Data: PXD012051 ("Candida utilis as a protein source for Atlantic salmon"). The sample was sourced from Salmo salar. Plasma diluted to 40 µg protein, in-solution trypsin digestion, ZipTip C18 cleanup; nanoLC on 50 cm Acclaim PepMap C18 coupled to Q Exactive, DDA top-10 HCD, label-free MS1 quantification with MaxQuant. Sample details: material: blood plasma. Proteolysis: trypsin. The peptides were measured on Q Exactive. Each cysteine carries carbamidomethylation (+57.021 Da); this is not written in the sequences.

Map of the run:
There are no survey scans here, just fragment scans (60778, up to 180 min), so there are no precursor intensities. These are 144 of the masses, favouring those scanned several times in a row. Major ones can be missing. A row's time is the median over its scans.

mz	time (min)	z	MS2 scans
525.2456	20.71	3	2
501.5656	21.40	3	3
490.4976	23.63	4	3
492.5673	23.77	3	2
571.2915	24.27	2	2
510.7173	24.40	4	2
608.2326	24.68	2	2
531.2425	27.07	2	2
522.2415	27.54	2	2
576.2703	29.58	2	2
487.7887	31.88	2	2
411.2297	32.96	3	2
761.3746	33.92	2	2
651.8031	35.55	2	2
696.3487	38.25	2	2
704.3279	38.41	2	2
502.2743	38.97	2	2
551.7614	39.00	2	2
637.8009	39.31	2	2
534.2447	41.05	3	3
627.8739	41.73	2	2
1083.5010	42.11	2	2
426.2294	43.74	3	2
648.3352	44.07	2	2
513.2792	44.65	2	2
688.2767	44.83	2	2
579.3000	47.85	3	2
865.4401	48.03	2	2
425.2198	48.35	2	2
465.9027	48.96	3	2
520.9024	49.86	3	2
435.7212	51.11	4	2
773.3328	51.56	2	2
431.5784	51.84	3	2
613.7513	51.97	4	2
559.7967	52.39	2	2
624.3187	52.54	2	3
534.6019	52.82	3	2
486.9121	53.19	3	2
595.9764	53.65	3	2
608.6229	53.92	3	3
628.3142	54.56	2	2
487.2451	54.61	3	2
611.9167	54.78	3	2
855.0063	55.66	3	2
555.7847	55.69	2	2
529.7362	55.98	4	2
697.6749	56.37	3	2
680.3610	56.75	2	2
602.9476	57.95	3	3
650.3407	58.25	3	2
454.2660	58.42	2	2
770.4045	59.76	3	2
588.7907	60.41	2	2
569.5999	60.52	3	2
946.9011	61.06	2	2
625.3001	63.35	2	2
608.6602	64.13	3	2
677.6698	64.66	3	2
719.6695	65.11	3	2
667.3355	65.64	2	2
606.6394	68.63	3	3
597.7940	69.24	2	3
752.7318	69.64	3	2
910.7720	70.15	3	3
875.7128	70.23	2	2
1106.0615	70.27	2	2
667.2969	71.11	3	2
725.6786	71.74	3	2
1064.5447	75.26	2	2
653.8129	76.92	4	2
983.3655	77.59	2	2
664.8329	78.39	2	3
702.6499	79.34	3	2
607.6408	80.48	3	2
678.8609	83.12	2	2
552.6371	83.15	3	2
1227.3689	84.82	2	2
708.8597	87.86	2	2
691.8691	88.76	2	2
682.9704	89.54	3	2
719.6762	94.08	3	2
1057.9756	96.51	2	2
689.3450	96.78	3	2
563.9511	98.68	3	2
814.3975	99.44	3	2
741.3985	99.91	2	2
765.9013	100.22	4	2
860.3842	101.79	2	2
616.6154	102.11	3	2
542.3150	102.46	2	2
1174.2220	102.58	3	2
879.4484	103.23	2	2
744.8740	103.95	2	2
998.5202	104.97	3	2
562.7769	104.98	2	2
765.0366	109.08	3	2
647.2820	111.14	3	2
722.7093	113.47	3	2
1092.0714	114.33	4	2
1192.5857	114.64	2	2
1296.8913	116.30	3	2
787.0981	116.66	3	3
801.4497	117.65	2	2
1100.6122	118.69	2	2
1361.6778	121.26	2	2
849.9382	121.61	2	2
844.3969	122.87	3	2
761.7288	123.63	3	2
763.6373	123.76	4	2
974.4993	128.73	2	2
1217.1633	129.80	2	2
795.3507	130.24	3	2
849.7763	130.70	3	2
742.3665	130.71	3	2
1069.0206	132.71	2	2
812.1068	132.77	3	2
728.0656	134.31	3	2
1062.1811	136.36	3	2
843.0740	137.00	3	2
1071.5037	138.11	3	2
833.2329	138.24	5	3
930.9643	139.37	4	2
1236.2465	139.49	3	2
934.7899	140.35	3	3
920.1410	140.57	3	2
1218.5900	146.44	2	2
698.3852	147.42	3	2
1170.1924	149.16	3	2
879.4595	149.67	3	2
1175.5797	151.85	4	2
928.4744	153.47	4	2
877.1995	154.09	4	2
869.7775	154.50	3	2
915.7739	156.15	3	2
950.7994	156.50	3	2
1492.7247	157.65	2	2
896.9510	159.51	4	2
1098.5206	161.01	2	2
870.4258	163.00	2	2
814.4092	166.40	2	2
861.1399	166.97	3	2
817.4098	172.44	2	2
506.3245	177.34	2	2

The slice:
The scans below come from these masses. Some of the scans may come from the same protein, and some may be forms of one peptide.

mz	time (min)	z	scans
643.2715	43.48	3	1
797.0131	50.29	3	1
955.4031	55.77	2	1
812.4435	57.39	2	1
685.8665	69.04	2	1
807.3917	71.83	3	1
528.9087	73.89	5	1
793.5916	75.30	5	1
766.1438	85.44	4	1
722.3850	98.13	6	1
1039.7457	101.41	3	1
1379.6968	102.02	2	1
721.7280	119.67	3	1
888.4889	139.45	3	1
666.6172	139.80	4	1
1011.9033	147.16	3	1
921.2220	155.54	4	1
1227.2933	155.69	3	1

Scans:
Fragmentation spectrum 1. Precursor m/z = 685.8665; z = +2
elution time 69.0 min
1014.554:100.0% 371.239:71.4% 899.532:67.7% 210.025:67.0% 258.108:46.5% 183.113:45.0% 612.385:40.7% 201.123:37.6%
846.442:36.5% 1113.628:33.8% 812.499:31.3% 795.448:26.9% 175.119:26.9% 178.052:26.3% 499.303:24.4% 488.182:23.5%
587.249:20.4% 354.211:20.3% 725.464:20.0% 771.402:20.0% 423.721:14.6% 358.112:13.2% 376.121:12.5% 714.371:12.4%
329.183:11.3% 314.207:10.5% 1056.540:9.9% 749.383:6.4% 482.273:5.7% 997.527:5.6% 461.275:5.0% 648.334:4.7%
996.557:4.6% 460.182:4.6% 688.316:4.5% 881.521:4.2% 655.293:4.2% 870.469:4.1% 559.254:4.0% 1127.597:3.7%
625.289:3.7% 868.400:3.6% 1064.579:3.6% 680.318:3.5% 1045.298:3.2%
Fragment annotation: 175.12 [y1] | 371.24 [y3] | 499.30 [y4] | 612.39 [y5] | 725.46 [y6] | 812.50 [y7] | 899.53 [y8] | 1014.55 [y9] | 1113.63 [y10] | 258.11 [b3] | 354.21 [y3-NH3] | 482.27 [y4-NH3] | 881.52 [y8-H2O] | 996.56 [y9-H2O] | 997.53 [y9-NH3] | 183.11 [int. SL-H2O] | 201.12 [int. SL] | 314.21 [int. SLL]
Peptide: GAEVDSSLLQPVR (99%)

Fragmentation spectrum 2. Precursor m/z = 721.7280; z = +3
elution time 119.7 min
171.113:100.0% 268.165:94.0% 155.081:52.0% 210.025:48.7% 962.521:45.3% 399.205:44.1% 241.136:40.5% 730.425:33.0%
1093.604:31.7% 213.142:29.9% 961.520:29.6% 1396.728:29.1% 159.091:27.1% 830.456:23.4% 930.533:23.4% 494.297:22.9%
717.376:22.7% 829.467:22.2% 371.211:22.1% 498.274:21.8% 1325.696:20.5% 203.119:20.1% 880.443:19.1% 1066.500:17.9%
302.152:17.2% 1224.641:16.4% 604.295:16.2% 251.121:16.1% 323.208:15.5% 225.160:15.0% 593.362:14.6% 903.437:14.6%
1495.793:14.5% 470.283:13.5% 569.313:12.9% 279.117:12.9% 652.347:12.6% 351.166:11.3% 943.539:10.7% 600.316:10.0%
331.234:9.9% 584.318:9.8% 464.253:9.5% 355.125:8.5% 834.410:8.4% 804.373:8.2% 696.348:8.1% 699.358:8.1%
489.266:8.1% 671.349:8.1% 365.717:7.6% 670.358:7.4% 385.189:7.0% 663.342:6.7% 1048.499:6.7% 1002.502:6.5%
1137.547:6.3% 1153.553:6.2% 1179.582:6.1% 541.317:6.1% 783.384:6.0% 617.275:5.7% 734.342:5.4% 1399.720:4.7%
Fragment annotation: 331.23 [y3] | 494.30 [y4] | 593.36 [y5] | 730.43 [y6] | 365.72 [y6++] | 930.53 [y8] | 1093.60 [y9] | 1224.64 [y10] | 1325.70 [y11] | 663.34 [y11++] | 1396.73 [y12] | 1495.79 [y13] | 171.11 [b2] | 268.17 [int. PGL] | 302.15 [int. GLM] | 399.21 [int. PGLM] | 498.27 [int. PGLMV] | 569.31 [int. PGLMVA]
Peptide: AVVPGLMVATMYTVHVYALK (99%)

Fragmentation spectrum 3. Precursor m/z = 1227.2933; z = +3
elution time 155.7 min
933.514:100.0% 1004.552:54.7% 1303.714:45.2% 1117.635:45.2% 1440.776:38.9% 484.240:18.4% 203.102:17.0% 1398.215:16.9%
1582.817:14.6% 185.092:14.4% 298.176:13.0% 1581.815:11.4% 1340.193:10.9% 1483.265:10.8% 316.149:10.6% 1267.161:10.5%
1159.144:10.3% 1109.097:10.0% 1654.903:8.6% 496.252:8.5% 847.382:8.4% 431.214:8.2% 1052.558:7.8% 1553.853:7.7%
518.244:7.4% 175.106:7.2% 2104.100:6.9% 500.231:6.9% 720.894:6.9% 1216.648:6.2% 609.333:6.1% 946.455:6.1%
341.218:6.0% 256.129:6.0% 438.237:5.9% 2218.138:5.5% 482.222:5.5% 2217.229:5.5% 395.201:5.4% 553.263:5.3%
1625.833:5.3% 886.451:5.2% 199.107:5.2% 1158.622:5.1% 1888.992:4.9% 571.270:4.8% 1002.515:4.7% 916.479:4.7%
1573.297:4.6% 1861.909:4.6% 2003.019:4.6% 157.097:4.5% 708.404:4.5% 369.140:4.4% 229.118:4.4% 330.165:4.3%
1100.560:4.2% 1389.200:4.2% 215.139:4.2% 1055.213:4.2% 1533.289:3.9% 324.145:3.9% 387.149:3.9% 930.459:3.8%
Fragment annotation: 395.20 [y3] | 496.25 [y4] | 609.33 [y5] | 708.40 [y6] | 933.51 [y9] | 1004.55 [y10] | 1117.64 [y11] | 1303.71 [y12] | 1440.78 [y13] | 720.89 [y13++] | 1553.85 [y14] | 1654.90 [y15] | 1888.99 [y17] | 2104.10 [y19] | 1052.56 [y19++] | 1109.10 [y20++] | 1158.62 [y21++] | 1340.19 [y24++] | 1533.29 [y28++] | 1581.82 [y29++] | 203.10 [b2] | 431.21 [b4] | 518.24 [b5] | 886.45 [b9] | 916.48 [y9-NH3] | 1389.20 [y25-NH3++] | 1573.30 [y29-NH3++] | 185.09 [b2-H2O] | 298.18 [b3-H2O] | 500.23 [b5-H2O] | 175.11 [a2] | 199.11 [int. PT] | 215.14 [int. TL] | 229.12 [int. LD] | 256.13 [int. PTG] | 316.15 [int. LDS] | 324.15 [int. HW] | 330.17 [int. TLD] | 341.22 [int. GAVI] | 484.24 [int. PTGLD]
Peptide: TTLDSPTGLDFTDVLTNSFTIHWLAPGAVITGYR (99%)

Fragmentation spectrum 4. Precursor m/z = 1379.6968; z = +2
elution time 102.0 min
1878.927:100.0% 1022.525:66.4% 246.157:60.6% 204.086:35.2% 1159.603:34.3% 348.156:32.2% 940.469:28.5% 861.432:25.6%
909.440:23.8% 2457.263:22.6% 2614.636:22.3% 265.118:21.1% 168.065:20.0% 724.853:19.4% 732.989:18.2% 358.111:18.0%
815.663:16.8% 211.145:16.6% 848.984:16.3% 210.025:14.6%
Fragment annotation: 246.16 [y2] | 909.44 [y8] | 1022.53 [y9] | 1878.93 [y17] | 265.12 [b2] | 348.16 [b3-H2O] | 861.43 [b8-H2O]
Peptide: TYTITGLEPGTSYTIHIYTINGDAR with an M+1 precursor (90%)

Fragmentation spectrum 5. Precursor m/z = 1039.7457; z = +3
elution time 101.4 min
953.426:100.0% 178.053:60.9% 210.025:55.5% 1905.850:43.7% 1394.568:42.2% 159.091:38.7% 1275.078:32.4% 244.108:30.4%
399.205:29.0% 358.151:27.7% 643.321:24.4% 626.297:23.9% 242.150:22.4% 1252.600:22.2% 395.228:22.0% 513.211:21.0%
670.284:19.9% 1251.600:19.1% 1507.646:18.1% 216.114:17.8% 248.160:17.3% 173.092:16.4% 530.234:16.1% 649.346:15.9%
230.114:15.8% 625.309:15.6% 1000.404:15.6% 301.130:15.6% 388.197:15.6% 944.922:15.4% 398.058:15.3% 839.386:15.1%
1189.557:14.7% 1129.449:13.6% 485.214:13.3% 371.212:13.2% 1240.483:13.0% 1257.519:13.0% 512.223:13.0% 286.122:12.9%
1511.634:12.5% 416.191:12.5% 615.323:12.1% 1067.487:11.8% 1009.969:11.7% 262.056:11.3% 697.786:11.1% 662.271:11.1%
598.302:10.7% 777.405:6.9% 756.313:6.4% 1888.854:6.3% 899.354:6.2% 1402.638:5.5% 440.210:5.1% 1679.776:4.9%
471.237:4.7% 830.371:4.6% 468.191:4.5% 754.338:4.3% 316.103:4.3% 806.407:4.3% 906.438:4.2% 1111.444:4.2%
Fragment annotation: none made
Peptide: unknown

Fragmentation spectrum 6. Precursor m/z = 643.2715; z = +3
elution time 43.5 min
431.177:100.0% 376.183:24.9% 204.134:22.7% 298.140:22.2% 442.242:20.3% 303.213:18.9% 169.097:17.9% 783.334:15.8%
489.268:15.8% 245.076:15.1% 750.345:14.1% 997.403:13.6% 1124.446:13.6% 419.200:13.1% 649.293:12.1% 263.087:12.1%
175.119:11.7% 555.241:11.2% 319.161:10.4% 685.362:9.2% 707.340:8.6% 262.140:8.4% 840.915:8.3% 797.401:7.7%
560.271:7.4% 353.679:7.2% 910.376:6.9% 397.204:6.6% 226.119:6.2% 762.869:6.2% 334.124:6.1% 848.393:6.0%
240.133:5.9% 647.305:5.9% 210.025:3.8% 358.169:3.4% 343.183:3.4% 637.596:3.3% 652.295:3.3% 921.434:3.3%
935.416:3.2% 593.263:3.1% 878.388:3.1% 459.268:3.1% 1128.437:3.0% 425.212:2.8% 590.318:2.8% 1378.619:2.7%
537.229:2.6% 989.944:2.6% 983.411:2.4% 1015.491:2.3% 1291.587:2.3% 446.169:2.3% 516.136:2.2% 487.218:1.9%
Fragment annotation: 204.13 [y2] | 319.16 [y3] | 376.18 [y4] | 489.27 [y5] | 649.29 [y6] | 750.35 [y7] | 910.38 [y8] | 997.40 [y9] | 358.17 [y4-H2O] | 555.24 [b5-NH3] | 652.30 [b6-NH3] | 783.33 [b7-NH3] | 637.60 [precursor-NH3+++] | 446.17 [int. CLGN[Deamidated]]
Peptide: QEEKGPMMSCTCLGN[Deamidated]GK (99%)

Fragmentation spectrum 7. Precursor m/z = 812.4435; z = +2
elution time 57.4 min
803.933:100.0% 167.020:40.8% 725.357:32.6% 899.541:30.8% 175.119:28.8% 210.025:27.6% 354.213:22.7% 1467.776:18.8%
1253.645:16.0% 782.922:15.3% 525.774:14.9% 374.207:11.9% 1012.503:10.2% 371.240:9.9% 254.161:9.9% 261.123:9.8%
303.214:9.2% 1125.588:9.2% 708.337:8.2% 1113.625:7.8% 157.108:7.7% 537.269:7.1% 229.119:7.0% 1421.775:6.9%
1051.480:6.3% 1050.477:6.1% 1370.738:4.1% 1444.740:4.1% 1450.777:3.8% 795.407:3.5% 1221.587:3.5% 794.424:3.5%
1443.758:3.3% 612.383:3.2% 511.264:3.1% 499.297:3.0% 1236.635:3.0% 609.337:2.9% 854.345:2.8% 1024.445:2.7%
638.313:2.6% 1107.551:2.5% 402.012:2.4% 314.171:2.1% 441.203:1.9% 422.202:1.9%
Compared with scan 1, this peptide measures about 253.15 Da heavier. The peaks in common include scan 1's y1, y3, y4, y5 and y10. Moved by the same mass: scan 1's b3 to 511.26 (b5 here).
Fragment annotation: 175.12 [y1] | 371.24 [y3] | 499.30 [y4] | 612.38 [y5] | 1113.63 [y10] | 1370.74 [y13] | 1467.78 [y14] | 254.16 [b2] | 511.26 [b5] | 725.36 [b7] | 1012.50 [b10] | 1125.59 [b11] | 1253.65 [b12] | 157.11 [y1-H2O] | 354.21 [y3-NH3] | 708.34 [b7-NH3] | 803.93 [precursor-NH3++] | 229.12 [int. EV]
Peptide: RPGAEVDSSLLQPVR (99%)

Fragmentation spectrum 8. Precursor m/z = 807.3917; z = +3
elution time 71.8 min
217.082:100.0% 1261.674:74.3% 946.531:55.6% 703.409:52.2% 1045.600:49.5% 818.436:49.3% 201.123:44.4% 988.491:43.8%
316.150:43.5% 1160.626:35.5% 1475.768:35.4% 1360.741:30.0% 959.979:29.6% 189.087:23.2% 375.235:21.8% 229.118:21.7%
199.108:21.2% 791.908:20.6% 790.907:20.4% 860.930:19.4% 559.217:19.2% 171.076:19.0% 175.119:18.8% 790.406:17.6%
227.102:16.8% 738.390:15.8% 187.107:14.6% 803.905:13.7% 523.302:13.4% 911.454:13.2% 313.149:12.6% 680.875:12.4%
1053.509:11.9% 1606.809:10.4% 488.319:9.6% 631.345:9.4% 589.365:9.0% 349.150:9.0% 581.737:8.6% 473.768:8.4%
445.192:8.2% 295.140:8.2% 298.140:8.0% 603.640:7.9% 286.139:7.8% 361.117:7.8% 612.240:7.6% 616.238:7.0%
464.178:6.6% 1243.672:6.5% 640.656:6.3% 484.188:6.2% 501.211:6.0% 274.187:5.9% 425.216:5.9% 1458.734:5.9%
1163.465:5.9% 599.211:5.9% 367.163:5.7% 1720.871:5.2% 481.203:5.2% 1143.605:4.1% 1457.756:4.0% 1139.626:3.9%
Fragment annotation: 175.12 [y1] | 274.19 [y2] | 375.24 [y3] | 488.32 [y4] | 589.37 [y5] | 703.41 [y6] | 818.44 [y7] | 946.53 [y8] | 473.77 [y8++] | 1045.60 [y9] | 523.30 [y9++] | 1160.63 [y10] | 1261.67 [y11] | 631.35 [y11++] | 1360.74 [y12] | 680.88 [y12++] | 1475.77 [y13] | 738.39 [y13++] | 1606.81 [y14] | 803.91 [y14++] | 860.93 [y15++] | 911.45 [y16++] | 959.98 [y17++] | 988.49 [y18++] | 217.08 [b2] | 316.15 [b3] | 445.19 [b4] | 1143.61 [y10-NH3] | 1243.67 [y11-H2O] | 1457.76 [y13-H2O] | 1458.73 [y13-NH3] | 298.14 [b3-H2O] | 189.09 [a2] | 199.11 [int. PT] | 201.12 [int. VT] | 229.12 [int. VE] | 286.14 [int. VEG] | 295.14 [int. PTN-H2O] | 313.15 [int. PTN] | 361.12 [int. NMD] | 559.22 [int. PTNMD]
Peptide: TDVEGPTNMDVTDVKDNTITVR (99%)

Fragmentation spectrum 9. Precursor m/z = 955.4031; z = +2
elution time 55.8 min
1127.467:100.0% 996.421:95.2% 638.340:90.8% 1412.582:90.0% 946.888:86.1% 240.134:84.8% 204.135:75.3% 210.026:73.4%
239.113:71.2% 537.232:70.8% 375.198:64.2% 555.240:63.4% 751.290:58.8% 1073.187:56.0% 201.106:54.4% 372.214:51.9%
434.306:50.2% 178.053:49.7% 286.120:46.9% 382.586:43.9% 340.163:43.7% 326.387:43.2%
Fragment annotation: 204.14 [y2] | 375.20 [y4] | 996.42 [y9] | 1127.47 [y10] | 1412.58 [y13] | 555.24 [b5] | 537.23 [b5-H2O] | 946.89 [precursor-NH3++] | 286.12 [int. GPM]
Peptide: [Gln->pyro-Glu]-QEEKGPMMSCTCLGNGK (90%)

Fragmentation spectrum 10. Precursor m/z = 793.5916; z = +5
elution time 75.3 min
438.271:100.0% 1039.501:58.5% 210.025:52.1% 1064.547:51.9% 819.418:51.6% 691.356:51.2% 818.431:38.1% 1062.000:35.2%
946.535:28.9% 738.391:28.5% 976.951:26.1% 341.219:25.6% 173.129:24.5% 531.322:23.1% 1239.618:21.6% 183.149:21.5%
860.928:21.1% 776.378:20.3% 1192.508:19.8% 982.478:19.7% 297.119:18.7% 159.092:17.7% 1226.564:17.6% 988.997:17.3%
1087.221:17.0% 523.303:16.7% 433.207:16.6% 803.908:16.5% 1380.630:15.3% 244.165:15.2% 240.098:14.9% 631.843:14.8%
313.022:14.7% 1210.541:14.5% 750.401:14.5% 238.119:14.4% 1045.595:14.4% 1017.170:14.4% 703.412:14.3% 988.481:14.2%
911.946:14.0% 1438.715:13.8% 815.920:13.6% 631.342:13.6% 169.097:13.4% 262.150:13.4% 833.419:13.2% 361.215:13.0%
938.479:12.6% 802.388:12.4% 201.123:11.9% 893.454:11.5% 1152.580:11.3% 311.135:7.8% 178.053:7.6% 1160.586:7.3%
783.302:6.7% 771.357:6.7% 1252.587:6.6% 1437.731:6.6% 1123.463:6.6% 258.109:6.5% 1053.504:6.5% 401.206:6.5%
Fragment annotation: 703.41 [y6] | 818.43 [y7] | 946.54 [y8] | 1045.60 [y9] | 523.30 [y9++] | 631.34 [y11++] | 738.39 [y13++] | 803.91 [y14++] | 860.93 [y15++] | 988.48 [y18++] | 401.21 [y7-NH3++] | 1062.00 [b21-NH3++] | 631.84 [y11++ M+1]
Peptide: GDSPASSTPIYISHKTDVEGPTNMDVTDVKDNTITVR with an M+3 precursor (65%) or GDSPASSTPIYISHKTDVEGPTN[Deamidated]MDVTDVKDNTITVR with an M+2 precursor (25%)
Deamidation and a 13C precursor both add about 1 Da.

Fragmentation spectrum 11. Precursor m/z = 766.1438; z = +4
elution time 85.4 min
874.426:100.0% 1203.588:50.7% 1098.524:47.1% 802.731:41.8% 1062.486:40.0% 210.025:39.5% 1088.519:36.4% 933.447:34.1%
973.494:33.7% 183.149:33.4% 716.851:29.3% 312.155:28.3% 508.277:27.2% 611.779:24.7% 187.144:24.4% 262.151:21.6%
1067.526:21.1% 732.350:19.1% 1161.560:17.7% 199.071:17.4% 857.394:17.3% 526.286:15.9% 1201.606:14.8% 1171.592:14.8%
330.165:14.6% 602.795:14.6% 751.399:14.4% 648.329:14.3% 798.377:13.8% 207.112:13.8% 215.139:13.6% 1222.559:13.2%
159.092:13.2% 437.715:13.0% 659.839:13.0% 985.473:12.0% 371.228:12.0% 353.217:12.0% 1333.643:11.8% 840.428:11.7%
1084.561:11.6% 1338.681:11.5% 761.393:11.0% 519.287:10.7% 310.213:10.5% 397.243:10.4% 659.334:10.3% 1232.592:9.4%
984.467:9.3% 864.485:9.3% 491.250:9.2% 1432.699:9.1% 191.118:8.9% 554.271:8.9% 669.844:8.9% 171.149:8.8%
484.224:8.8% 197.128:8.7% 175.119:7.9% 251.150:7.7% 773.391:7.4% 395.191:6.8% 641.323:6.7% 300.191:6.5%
Fragment annotation: 175.12 [y1] | 262.15 [y2] | 519.29 [y4] | 648.33 [y5] | 874.43 [y7] | 437.72 [y7++] | 973.49 [y8] | 1088.52 [y9] | 1201.61 [y10] | 732.35 [y19+++] | 330.17 [b3] | 857.39 [y7-NH3] | 199.07 [b2-H2O] | 312.16 [b3-H2O] | 526.29 [b5-H2O]
Peptide: ESLLTLPLPNRPGGYDHLDVPEEKESR (90%)
Further peaks fit a co-eluting peptide: VVTAVEGDCDVVLR, charge 2, m/z 766.39; its peaks: 300.19 [b3] | 371.23 [b4] | 761.39 [y6] | 933.45 [y8] | 1062.49 [y9] | 1161.56 [y10] | 1232.59 [y11] | 1333.64 [y12] | 1432.70 [y13]

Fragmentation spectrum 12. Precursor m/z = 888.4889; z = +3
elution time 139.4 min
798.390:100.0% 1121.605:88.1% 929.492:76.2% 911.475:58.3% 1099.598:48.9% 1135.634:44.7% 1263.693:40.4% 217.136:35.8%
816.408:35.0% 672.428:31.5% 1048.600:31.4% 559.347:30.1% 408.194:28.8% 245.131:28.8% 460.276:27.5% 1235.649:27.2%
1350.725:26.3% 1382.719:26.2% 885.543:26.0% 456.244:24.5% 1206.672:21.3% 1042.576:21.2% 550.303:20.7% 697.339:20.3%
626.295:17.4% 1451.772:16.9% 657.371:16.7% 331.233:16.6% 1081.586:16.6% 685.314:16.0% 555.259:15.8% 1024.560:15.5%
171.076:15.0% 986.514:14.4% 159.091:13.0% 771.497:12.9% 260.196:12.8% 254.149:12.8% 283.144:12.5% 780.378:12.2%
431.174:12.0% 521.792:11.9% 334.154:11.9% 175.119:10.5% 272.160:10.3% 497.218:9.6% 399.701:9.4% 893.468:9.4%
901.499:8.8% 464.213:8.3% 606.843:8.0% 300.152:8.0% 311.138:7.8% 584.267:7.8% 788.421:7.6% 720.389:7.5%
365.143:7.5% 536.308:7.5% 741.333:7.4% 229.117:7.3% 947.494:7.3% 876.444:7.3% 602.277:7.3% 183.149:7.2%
Fragment annotation: 260.20 [y2] | 331.23 [y3] | 460.28 [y4] | 559.35 [y5] | 672.43 [y6] | 771.50 [y7] | 885.54 [y8] | 1048.60 [y9] | 1135.63 [y10] | 1206.67 [y11] | 1263.69 [y12] | 1350.73 [y13] | 1451.77 [y14] | 456.24 [b5] | 816.41 [b9] | 929.49 [b10] | 1042.58 [b11] | 1099.60 [b12] | 911.48 [b10-H2O] | 1024.56 [b11-H2O] | 1081.59 [b12-H2O] | 183.15 [a2] | 901.50 [a10] | 229.12 [int. VE] | 254.15 [int. GLT-H2O] | 272.16 [int. GLT] | 300.15 [int. VEA] | 365.14 [int. SYN] | 464.21 [int. SYNV]
Peptide: LPGTSTSATLIGLTSGASYNVIVEALK (95%)
Further peaks fit a co-eluting peptide: MLYFWISDEVFNPLITAAHQDR, charge 3, m/z 889.44; its peaks: 175.12 [y1] | 245.13 [b2] | 408.19 [b3] | 555.26 [b4] | 626.30 [y5] | 697.34 [y6] | 1121.61 [y10] | 1235.65 [y11] | 1382.72 [y12]

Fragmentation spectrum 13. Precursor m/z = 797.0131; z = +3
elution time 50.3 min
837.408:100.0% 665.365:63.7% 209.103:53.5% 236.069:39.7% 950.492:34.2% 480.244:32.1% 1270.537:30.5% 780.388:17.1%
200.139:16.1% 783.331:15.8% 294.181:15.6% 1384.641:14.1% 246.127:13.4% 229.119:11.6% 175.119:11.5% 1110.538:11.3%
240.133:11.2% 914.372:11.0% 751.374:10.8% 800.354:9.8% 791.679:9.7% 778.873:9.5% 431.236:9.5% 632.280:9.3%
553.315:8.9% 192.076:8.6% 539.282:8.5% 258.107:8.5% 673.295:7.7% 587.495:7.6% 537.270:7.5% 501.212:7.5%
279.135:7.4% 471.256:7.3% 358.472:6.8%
Relative to scan 6, this peptide measures about 461.22 Da heavier. Shifted by that mass: that scan's y2 to 665.37 (y6 here), y3 to 780.39 (y7 here), y4 to 837.41 (y8 here), y5 to 950.49 (y9 here).
Fragment annotation: 294.18 [y2] | 480.24 [y4] | 665.37 [y6] | 780.39 [y7] | 837.41 [y8] | 950.49 [y9] | 258.11 [b2] | 800.35 [b7] | 783.33 [b7-NH3] | 914.37 [b8-NH3] | 501.21 [b9-NH3++]
Peptide: QEEKGPMMSCTCLGN[Deamidated]GKGEFK (85%) or something else (15%)

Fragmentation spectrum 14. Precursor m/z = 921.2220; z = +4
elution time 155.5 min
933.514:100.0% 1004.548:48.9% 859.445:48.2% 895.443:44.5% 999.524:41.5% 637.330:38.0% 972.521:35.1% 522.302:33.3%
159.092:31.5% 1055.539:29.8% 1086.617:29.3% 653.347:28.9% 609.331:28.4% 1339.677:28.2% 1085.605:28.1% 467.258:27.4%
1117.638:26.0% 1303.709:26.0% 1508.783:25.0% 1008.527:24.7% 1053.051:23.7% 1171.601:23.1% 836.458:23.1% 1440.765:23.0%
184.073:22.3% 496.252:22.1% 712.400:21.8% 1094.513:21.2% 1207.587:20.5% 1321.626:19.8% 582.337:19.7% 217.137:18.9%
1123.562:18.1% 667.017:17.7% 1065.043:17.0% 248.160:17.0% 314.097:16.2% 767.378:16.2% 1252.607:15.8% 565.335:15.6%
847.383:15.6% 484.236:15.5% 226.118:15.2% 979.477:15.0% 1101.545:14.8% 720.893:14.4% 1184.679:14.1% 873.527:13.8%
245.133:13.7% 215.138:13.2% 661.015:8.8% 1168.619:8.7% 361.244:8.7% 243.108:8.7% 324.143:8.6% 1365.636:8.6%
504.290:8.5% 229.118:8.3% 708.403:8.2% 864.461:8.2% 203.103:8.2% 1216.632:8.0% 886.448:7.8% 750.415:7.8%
Fragment annotation: 496.25 [y4] | 609.33 [y5] | 708.40 [y6] | 836.46 [y8] | 933.51 [y9] | 467.26 [y9++] | 1004.55 [y10] | 1117.64 [y11] | 1303.71 [y12] | 1440.77 [y13] | 720.89 [y13++] | 1053.05 [y19++] | 1216.63 [y22++] | 203.10 [b2] | 886.45 [b9] | 226.12 [int. APG] | 484.24 [int. PTGLD] | 159.09 [Imm-W]
Peptide: TTLDSPTGLDFTDVLTN[Deamidated]SFTIHWLAPGAVITGYR with an M+1 precursor (75%) or TTLDSPTGLDFTDVLTNSFTIHWLAPGAVITGYR with an M+2 precursor (15%)
Deamidation and a 13C precursor both add about 1 Da.

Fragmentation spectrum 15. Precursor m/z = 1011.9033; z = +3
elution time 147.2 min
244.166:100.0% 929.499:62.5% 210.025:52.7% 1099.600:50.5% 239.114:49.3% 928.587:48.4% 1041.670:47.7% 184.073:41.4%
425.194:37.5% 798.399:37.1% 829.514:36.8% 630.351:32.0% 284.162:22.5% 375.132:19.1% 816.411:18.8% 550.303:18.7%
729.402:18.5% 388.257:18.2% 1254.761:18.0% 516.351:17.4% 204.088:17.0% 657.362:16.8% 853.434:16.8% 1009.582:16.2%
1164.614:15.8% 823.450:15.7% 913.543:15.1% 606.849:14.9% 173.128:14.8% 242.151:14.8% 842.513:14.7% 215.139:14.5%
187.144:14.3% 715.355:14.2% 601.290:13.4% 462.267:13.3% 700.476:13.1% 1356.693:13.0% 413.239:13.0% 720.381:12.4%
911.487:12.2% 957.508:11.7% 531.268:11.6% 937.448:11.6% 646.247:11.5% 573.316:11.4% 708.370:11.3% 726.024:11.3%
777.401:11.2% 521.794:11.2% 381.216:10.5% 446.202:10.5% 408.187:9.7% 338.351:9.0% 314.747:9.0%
Fragment annotation: 388.26 [y4] | 516.35 [y5] | 700.48 [y7] | 829.51 [y8] | 928.59 [y9] | 1041.67 [y10] | 715.36 [b8] | 816.41 [b9] | 929.50 [b10] | 1099.60 [b12] | 798.40 [b9-H2O] | 911.49 [b10-H2O] | 242.15 [int. GAL] | 413.24 [int. IVEA]
Peptide: LPGTSTSATLIGLTSGASYNVIVEALKGALK with an M+1 precursor (70%) or PLGTSTSATLIGLTSGASYNVIVEALKGALK with an M+1 precursor (20%)
Two adjacent residues could be the other way round.

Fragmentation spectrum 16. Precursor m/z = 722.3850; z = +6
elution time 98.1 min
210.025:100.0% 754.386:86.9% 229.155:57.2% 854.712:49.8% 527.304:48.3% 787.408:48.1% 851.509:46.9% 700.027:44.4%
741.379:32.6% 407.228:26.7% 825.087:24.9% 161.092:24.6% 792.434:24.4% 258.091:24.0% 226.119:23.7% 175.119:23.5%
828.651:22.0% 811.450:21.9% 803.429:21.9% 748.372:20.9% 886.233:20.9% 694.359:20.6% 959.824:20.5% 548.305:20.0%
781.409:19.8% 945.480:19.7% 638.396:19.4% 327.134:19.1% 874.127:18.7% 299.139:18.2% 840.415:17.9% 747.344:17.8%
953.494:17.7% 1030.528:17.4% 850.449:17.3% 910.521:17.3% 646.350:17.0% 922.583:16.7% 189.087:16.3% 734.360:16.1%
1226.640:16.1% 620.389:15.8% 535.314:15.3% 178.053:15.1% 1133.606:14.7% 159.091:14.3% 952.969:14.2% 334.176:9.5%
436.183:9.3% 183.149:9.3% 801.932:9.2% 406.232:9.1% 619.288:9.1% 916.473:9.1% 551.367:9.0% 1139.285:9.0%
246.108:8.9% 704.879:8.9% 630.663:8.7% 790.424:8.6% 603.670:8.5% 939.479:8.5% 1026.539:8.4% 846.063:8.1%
Fragment annotation: 407.23 [y3] | 535.31 [y4] | 792.43 [y6] | 945.48 [y16++] | 630.66 [y16+++] | 1030.53 [y18++] | 551.37 [b5] | 638.40 [b6] | 851.51 [b8] | 620.39 [b6-H2O] | 953.49 [b19-NH3++] | 159.09 [Imm-W]
Peptide: RVPVVSVNVPGGSPFGFPEKDTGIPQEAQTQTTIAWKPYK with an M+3 precursor (60%) or something else (40%)

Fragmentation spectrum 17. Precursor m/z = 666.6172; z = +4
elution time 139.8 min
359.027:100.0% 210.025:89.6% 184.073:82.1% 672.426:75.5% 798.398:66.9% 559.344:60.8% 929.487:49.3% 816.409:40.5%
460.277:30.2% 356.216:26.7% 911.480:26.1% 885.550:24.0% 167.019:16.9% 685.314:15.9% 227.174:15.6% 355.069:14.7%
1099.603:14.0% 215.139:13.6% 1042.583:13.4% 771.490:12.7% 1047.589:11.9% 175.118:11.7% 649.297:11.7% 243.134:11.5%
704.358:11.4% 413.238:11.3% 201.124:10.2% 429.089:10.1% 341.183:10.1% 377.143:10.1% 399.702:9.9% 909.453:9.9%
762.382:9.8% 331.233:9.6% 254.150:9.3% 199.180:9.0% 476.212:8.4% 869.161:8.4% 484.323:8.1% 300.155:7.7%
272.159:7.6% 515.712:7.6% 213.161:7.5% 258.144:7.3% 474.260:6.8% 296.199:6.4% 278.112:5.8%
Same neutral mass as scan 12, at another charge and at about the same time. The peaks in common include that scan's b11, b12, y3, y4, y5, y6, y7 and y8.
Fragment annotation: 331.23 [y3] | 460.28 [y4] | 559.34 [y5] | 672.43 [y6] | 771.49 [y7] | 885.55 [y8] | 816.41 [b9] | 929.49 [b10] | 1042.58 [b11] | 1099.60 [b12] | 798.40 [b9-H2O] | 911.48 [b10-H2O] | 199.18 [int. LI-CO] | 213.16 [int. VI] | 215.14 [int. TL] | 227.17 [int. LI] | 254.15 [int. GLT-H2O] | 272.16 [int. GLT] | 278.11 [int. YN] | 300.16 [int. VEA] | 413.24 [int. IVEA]
Peptide: LPGTSTSATLIGLTSGASYNVIVEALK (90%)

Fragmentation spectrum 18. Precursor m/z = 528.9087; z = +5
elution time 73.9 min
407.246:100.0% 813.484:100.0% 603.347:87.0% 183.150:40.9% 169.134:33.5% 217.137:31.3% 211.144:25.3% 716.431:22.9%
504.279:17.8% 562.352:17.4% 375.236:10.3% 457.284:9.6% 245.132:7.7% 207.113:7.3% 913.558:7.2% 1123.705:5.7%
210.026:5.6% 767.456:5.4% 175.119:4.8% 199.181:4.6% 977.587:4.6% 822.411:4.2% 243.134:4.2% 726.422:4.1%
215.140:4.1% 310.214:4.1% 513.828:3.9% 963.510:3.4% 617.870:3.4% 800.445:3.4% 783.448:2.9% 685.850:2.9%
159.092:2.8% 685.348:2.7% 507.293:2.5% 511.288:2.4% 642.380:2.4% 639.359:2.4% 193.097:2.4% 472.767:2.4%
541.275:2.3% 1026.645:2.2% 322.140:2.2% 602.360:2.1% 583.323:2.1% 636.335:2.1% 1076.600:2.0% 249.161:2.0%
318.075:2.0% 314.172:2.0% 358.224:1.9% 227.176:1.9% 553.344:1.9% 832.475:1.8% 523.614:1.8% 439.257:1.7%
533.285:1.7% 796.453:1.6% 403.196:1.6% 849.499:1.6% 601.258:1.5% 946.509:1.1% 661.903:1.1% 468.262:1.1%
Fragment annotation: 913.56 [y9] | 457.28 [y9++] | 1026.65 [y10] | 513.83 [y10++] | 1123.71 [y11] | 562.35 [y11++] | 375.24 [y11+++] | 661.90 [y13++] | 726.42 [y14++] | 642.38 [b6] | 800.45 [b8] | 963.51 [b9] | 1076.60 [b10] | 553.34 [y11-H2O++] | 617.87 [y12-NH3++] | 511.29 [b5-H2O]
Peptide: AKVETITGYLIEAQPLGGSRPAIKK (90%)

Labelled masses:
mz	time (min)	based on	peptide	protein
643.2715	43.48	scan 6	QEEKGPMMSCTCLGN[Deamidated]GK	Fibronectin (A0ABM3D583)
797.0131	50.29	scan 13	QEEKGPMMSCTCLGN[Deamidated]GKGEFK	Fibronectin (A0ABM3D583)
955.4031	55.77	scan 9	[Gln->pyro-Glu]-QEEKGPMMSCTCLGNGK	Fibronectin (A0ABM3D583)
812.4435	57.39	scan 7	RPGAEVDSSLLQPVR	Fibronectin (A0ABM3D583)
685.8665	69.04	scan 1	GAEVDSSLLQPVR	Fibronectin (A0ABM3D583)
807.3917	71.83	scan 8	TDVEGPTNMDVTDVKDNTITVR	Fibronectin (A0ABM3D583)
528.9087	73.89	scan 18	AKVETITGYLIEAQPLGGSRPAIKK	Fibronectin (A0ABM3D583)
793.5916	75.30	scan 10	GDSPASSTPIYISHKTDVEGPTNMDVTDVKDNTITVR with an M+3 precursor (uncertain)	Fibronectin (A0ABM3D583)
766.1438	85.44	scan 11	ESLLTLPLPNRPGGYDHLDVPEEKESR	Fibronectin (A0ABM3D583)
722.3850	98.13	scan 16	RVPVVSVNVPGGSPFGFPEKDTGIPQEAQTQTTIAWKPYK with an M+3 precursor (uncertain)	Fibronectin (A0ABM3D583), if the peptide is right
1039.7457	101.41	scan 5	unassigned	-
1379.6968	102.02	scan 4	TYTITGLEPGTSYTIHIYTINGDAR with an M+1 precursor	Fibronectin (A0ABM3D583)
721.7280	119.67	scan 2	AVVPGLMVATMYTVHVYALK	Fibronectin (A0ABM3D583)
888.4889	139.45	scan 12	LPGTSTSATLIGLTSGASYNVIVEALK	Fibronectin (A0ABM3D583)
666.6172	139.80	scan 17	LPGTSTSATLIGLTSGASYNVIVEALK	Fibronectin (A0ABM3D583)
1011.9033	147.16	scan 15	LPGTSTSATLIGLTSGASYNVIVEALKGALK with an M+1 precursor (uncertain)	Fibronectin (A0ABM3D583), if the peptide is right
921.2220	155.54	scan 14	TTLDSPTGLDFTDVLTN[Deamidated]SFTIHWLAPGAVITGYR with an M+1 precursor (uncertain)	Fibronectin (A0ABM3D583)
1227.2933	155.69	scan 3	TTLDSPTGLDFTDVLTNSFTIHWLAPGAVITGYR	Fibronectin (A0ABM3D583)

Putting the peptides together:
- Scans 1, 2, 3, 4, 6, 7, 8, 9, 10, 11, 12, 13, 14, 17 and 18: 12 peptides of Fibronectin (LOC106593628, A0ABM3D583). These scans cover residues 1460-1493, 1628-1664, 1881-1900, 1940-1964, 1972-1996, 2103-2129, 2266-2292, 2383-2403 and 2451-2465 of its 2505 residues. Scans 15 and 16 may belong here too.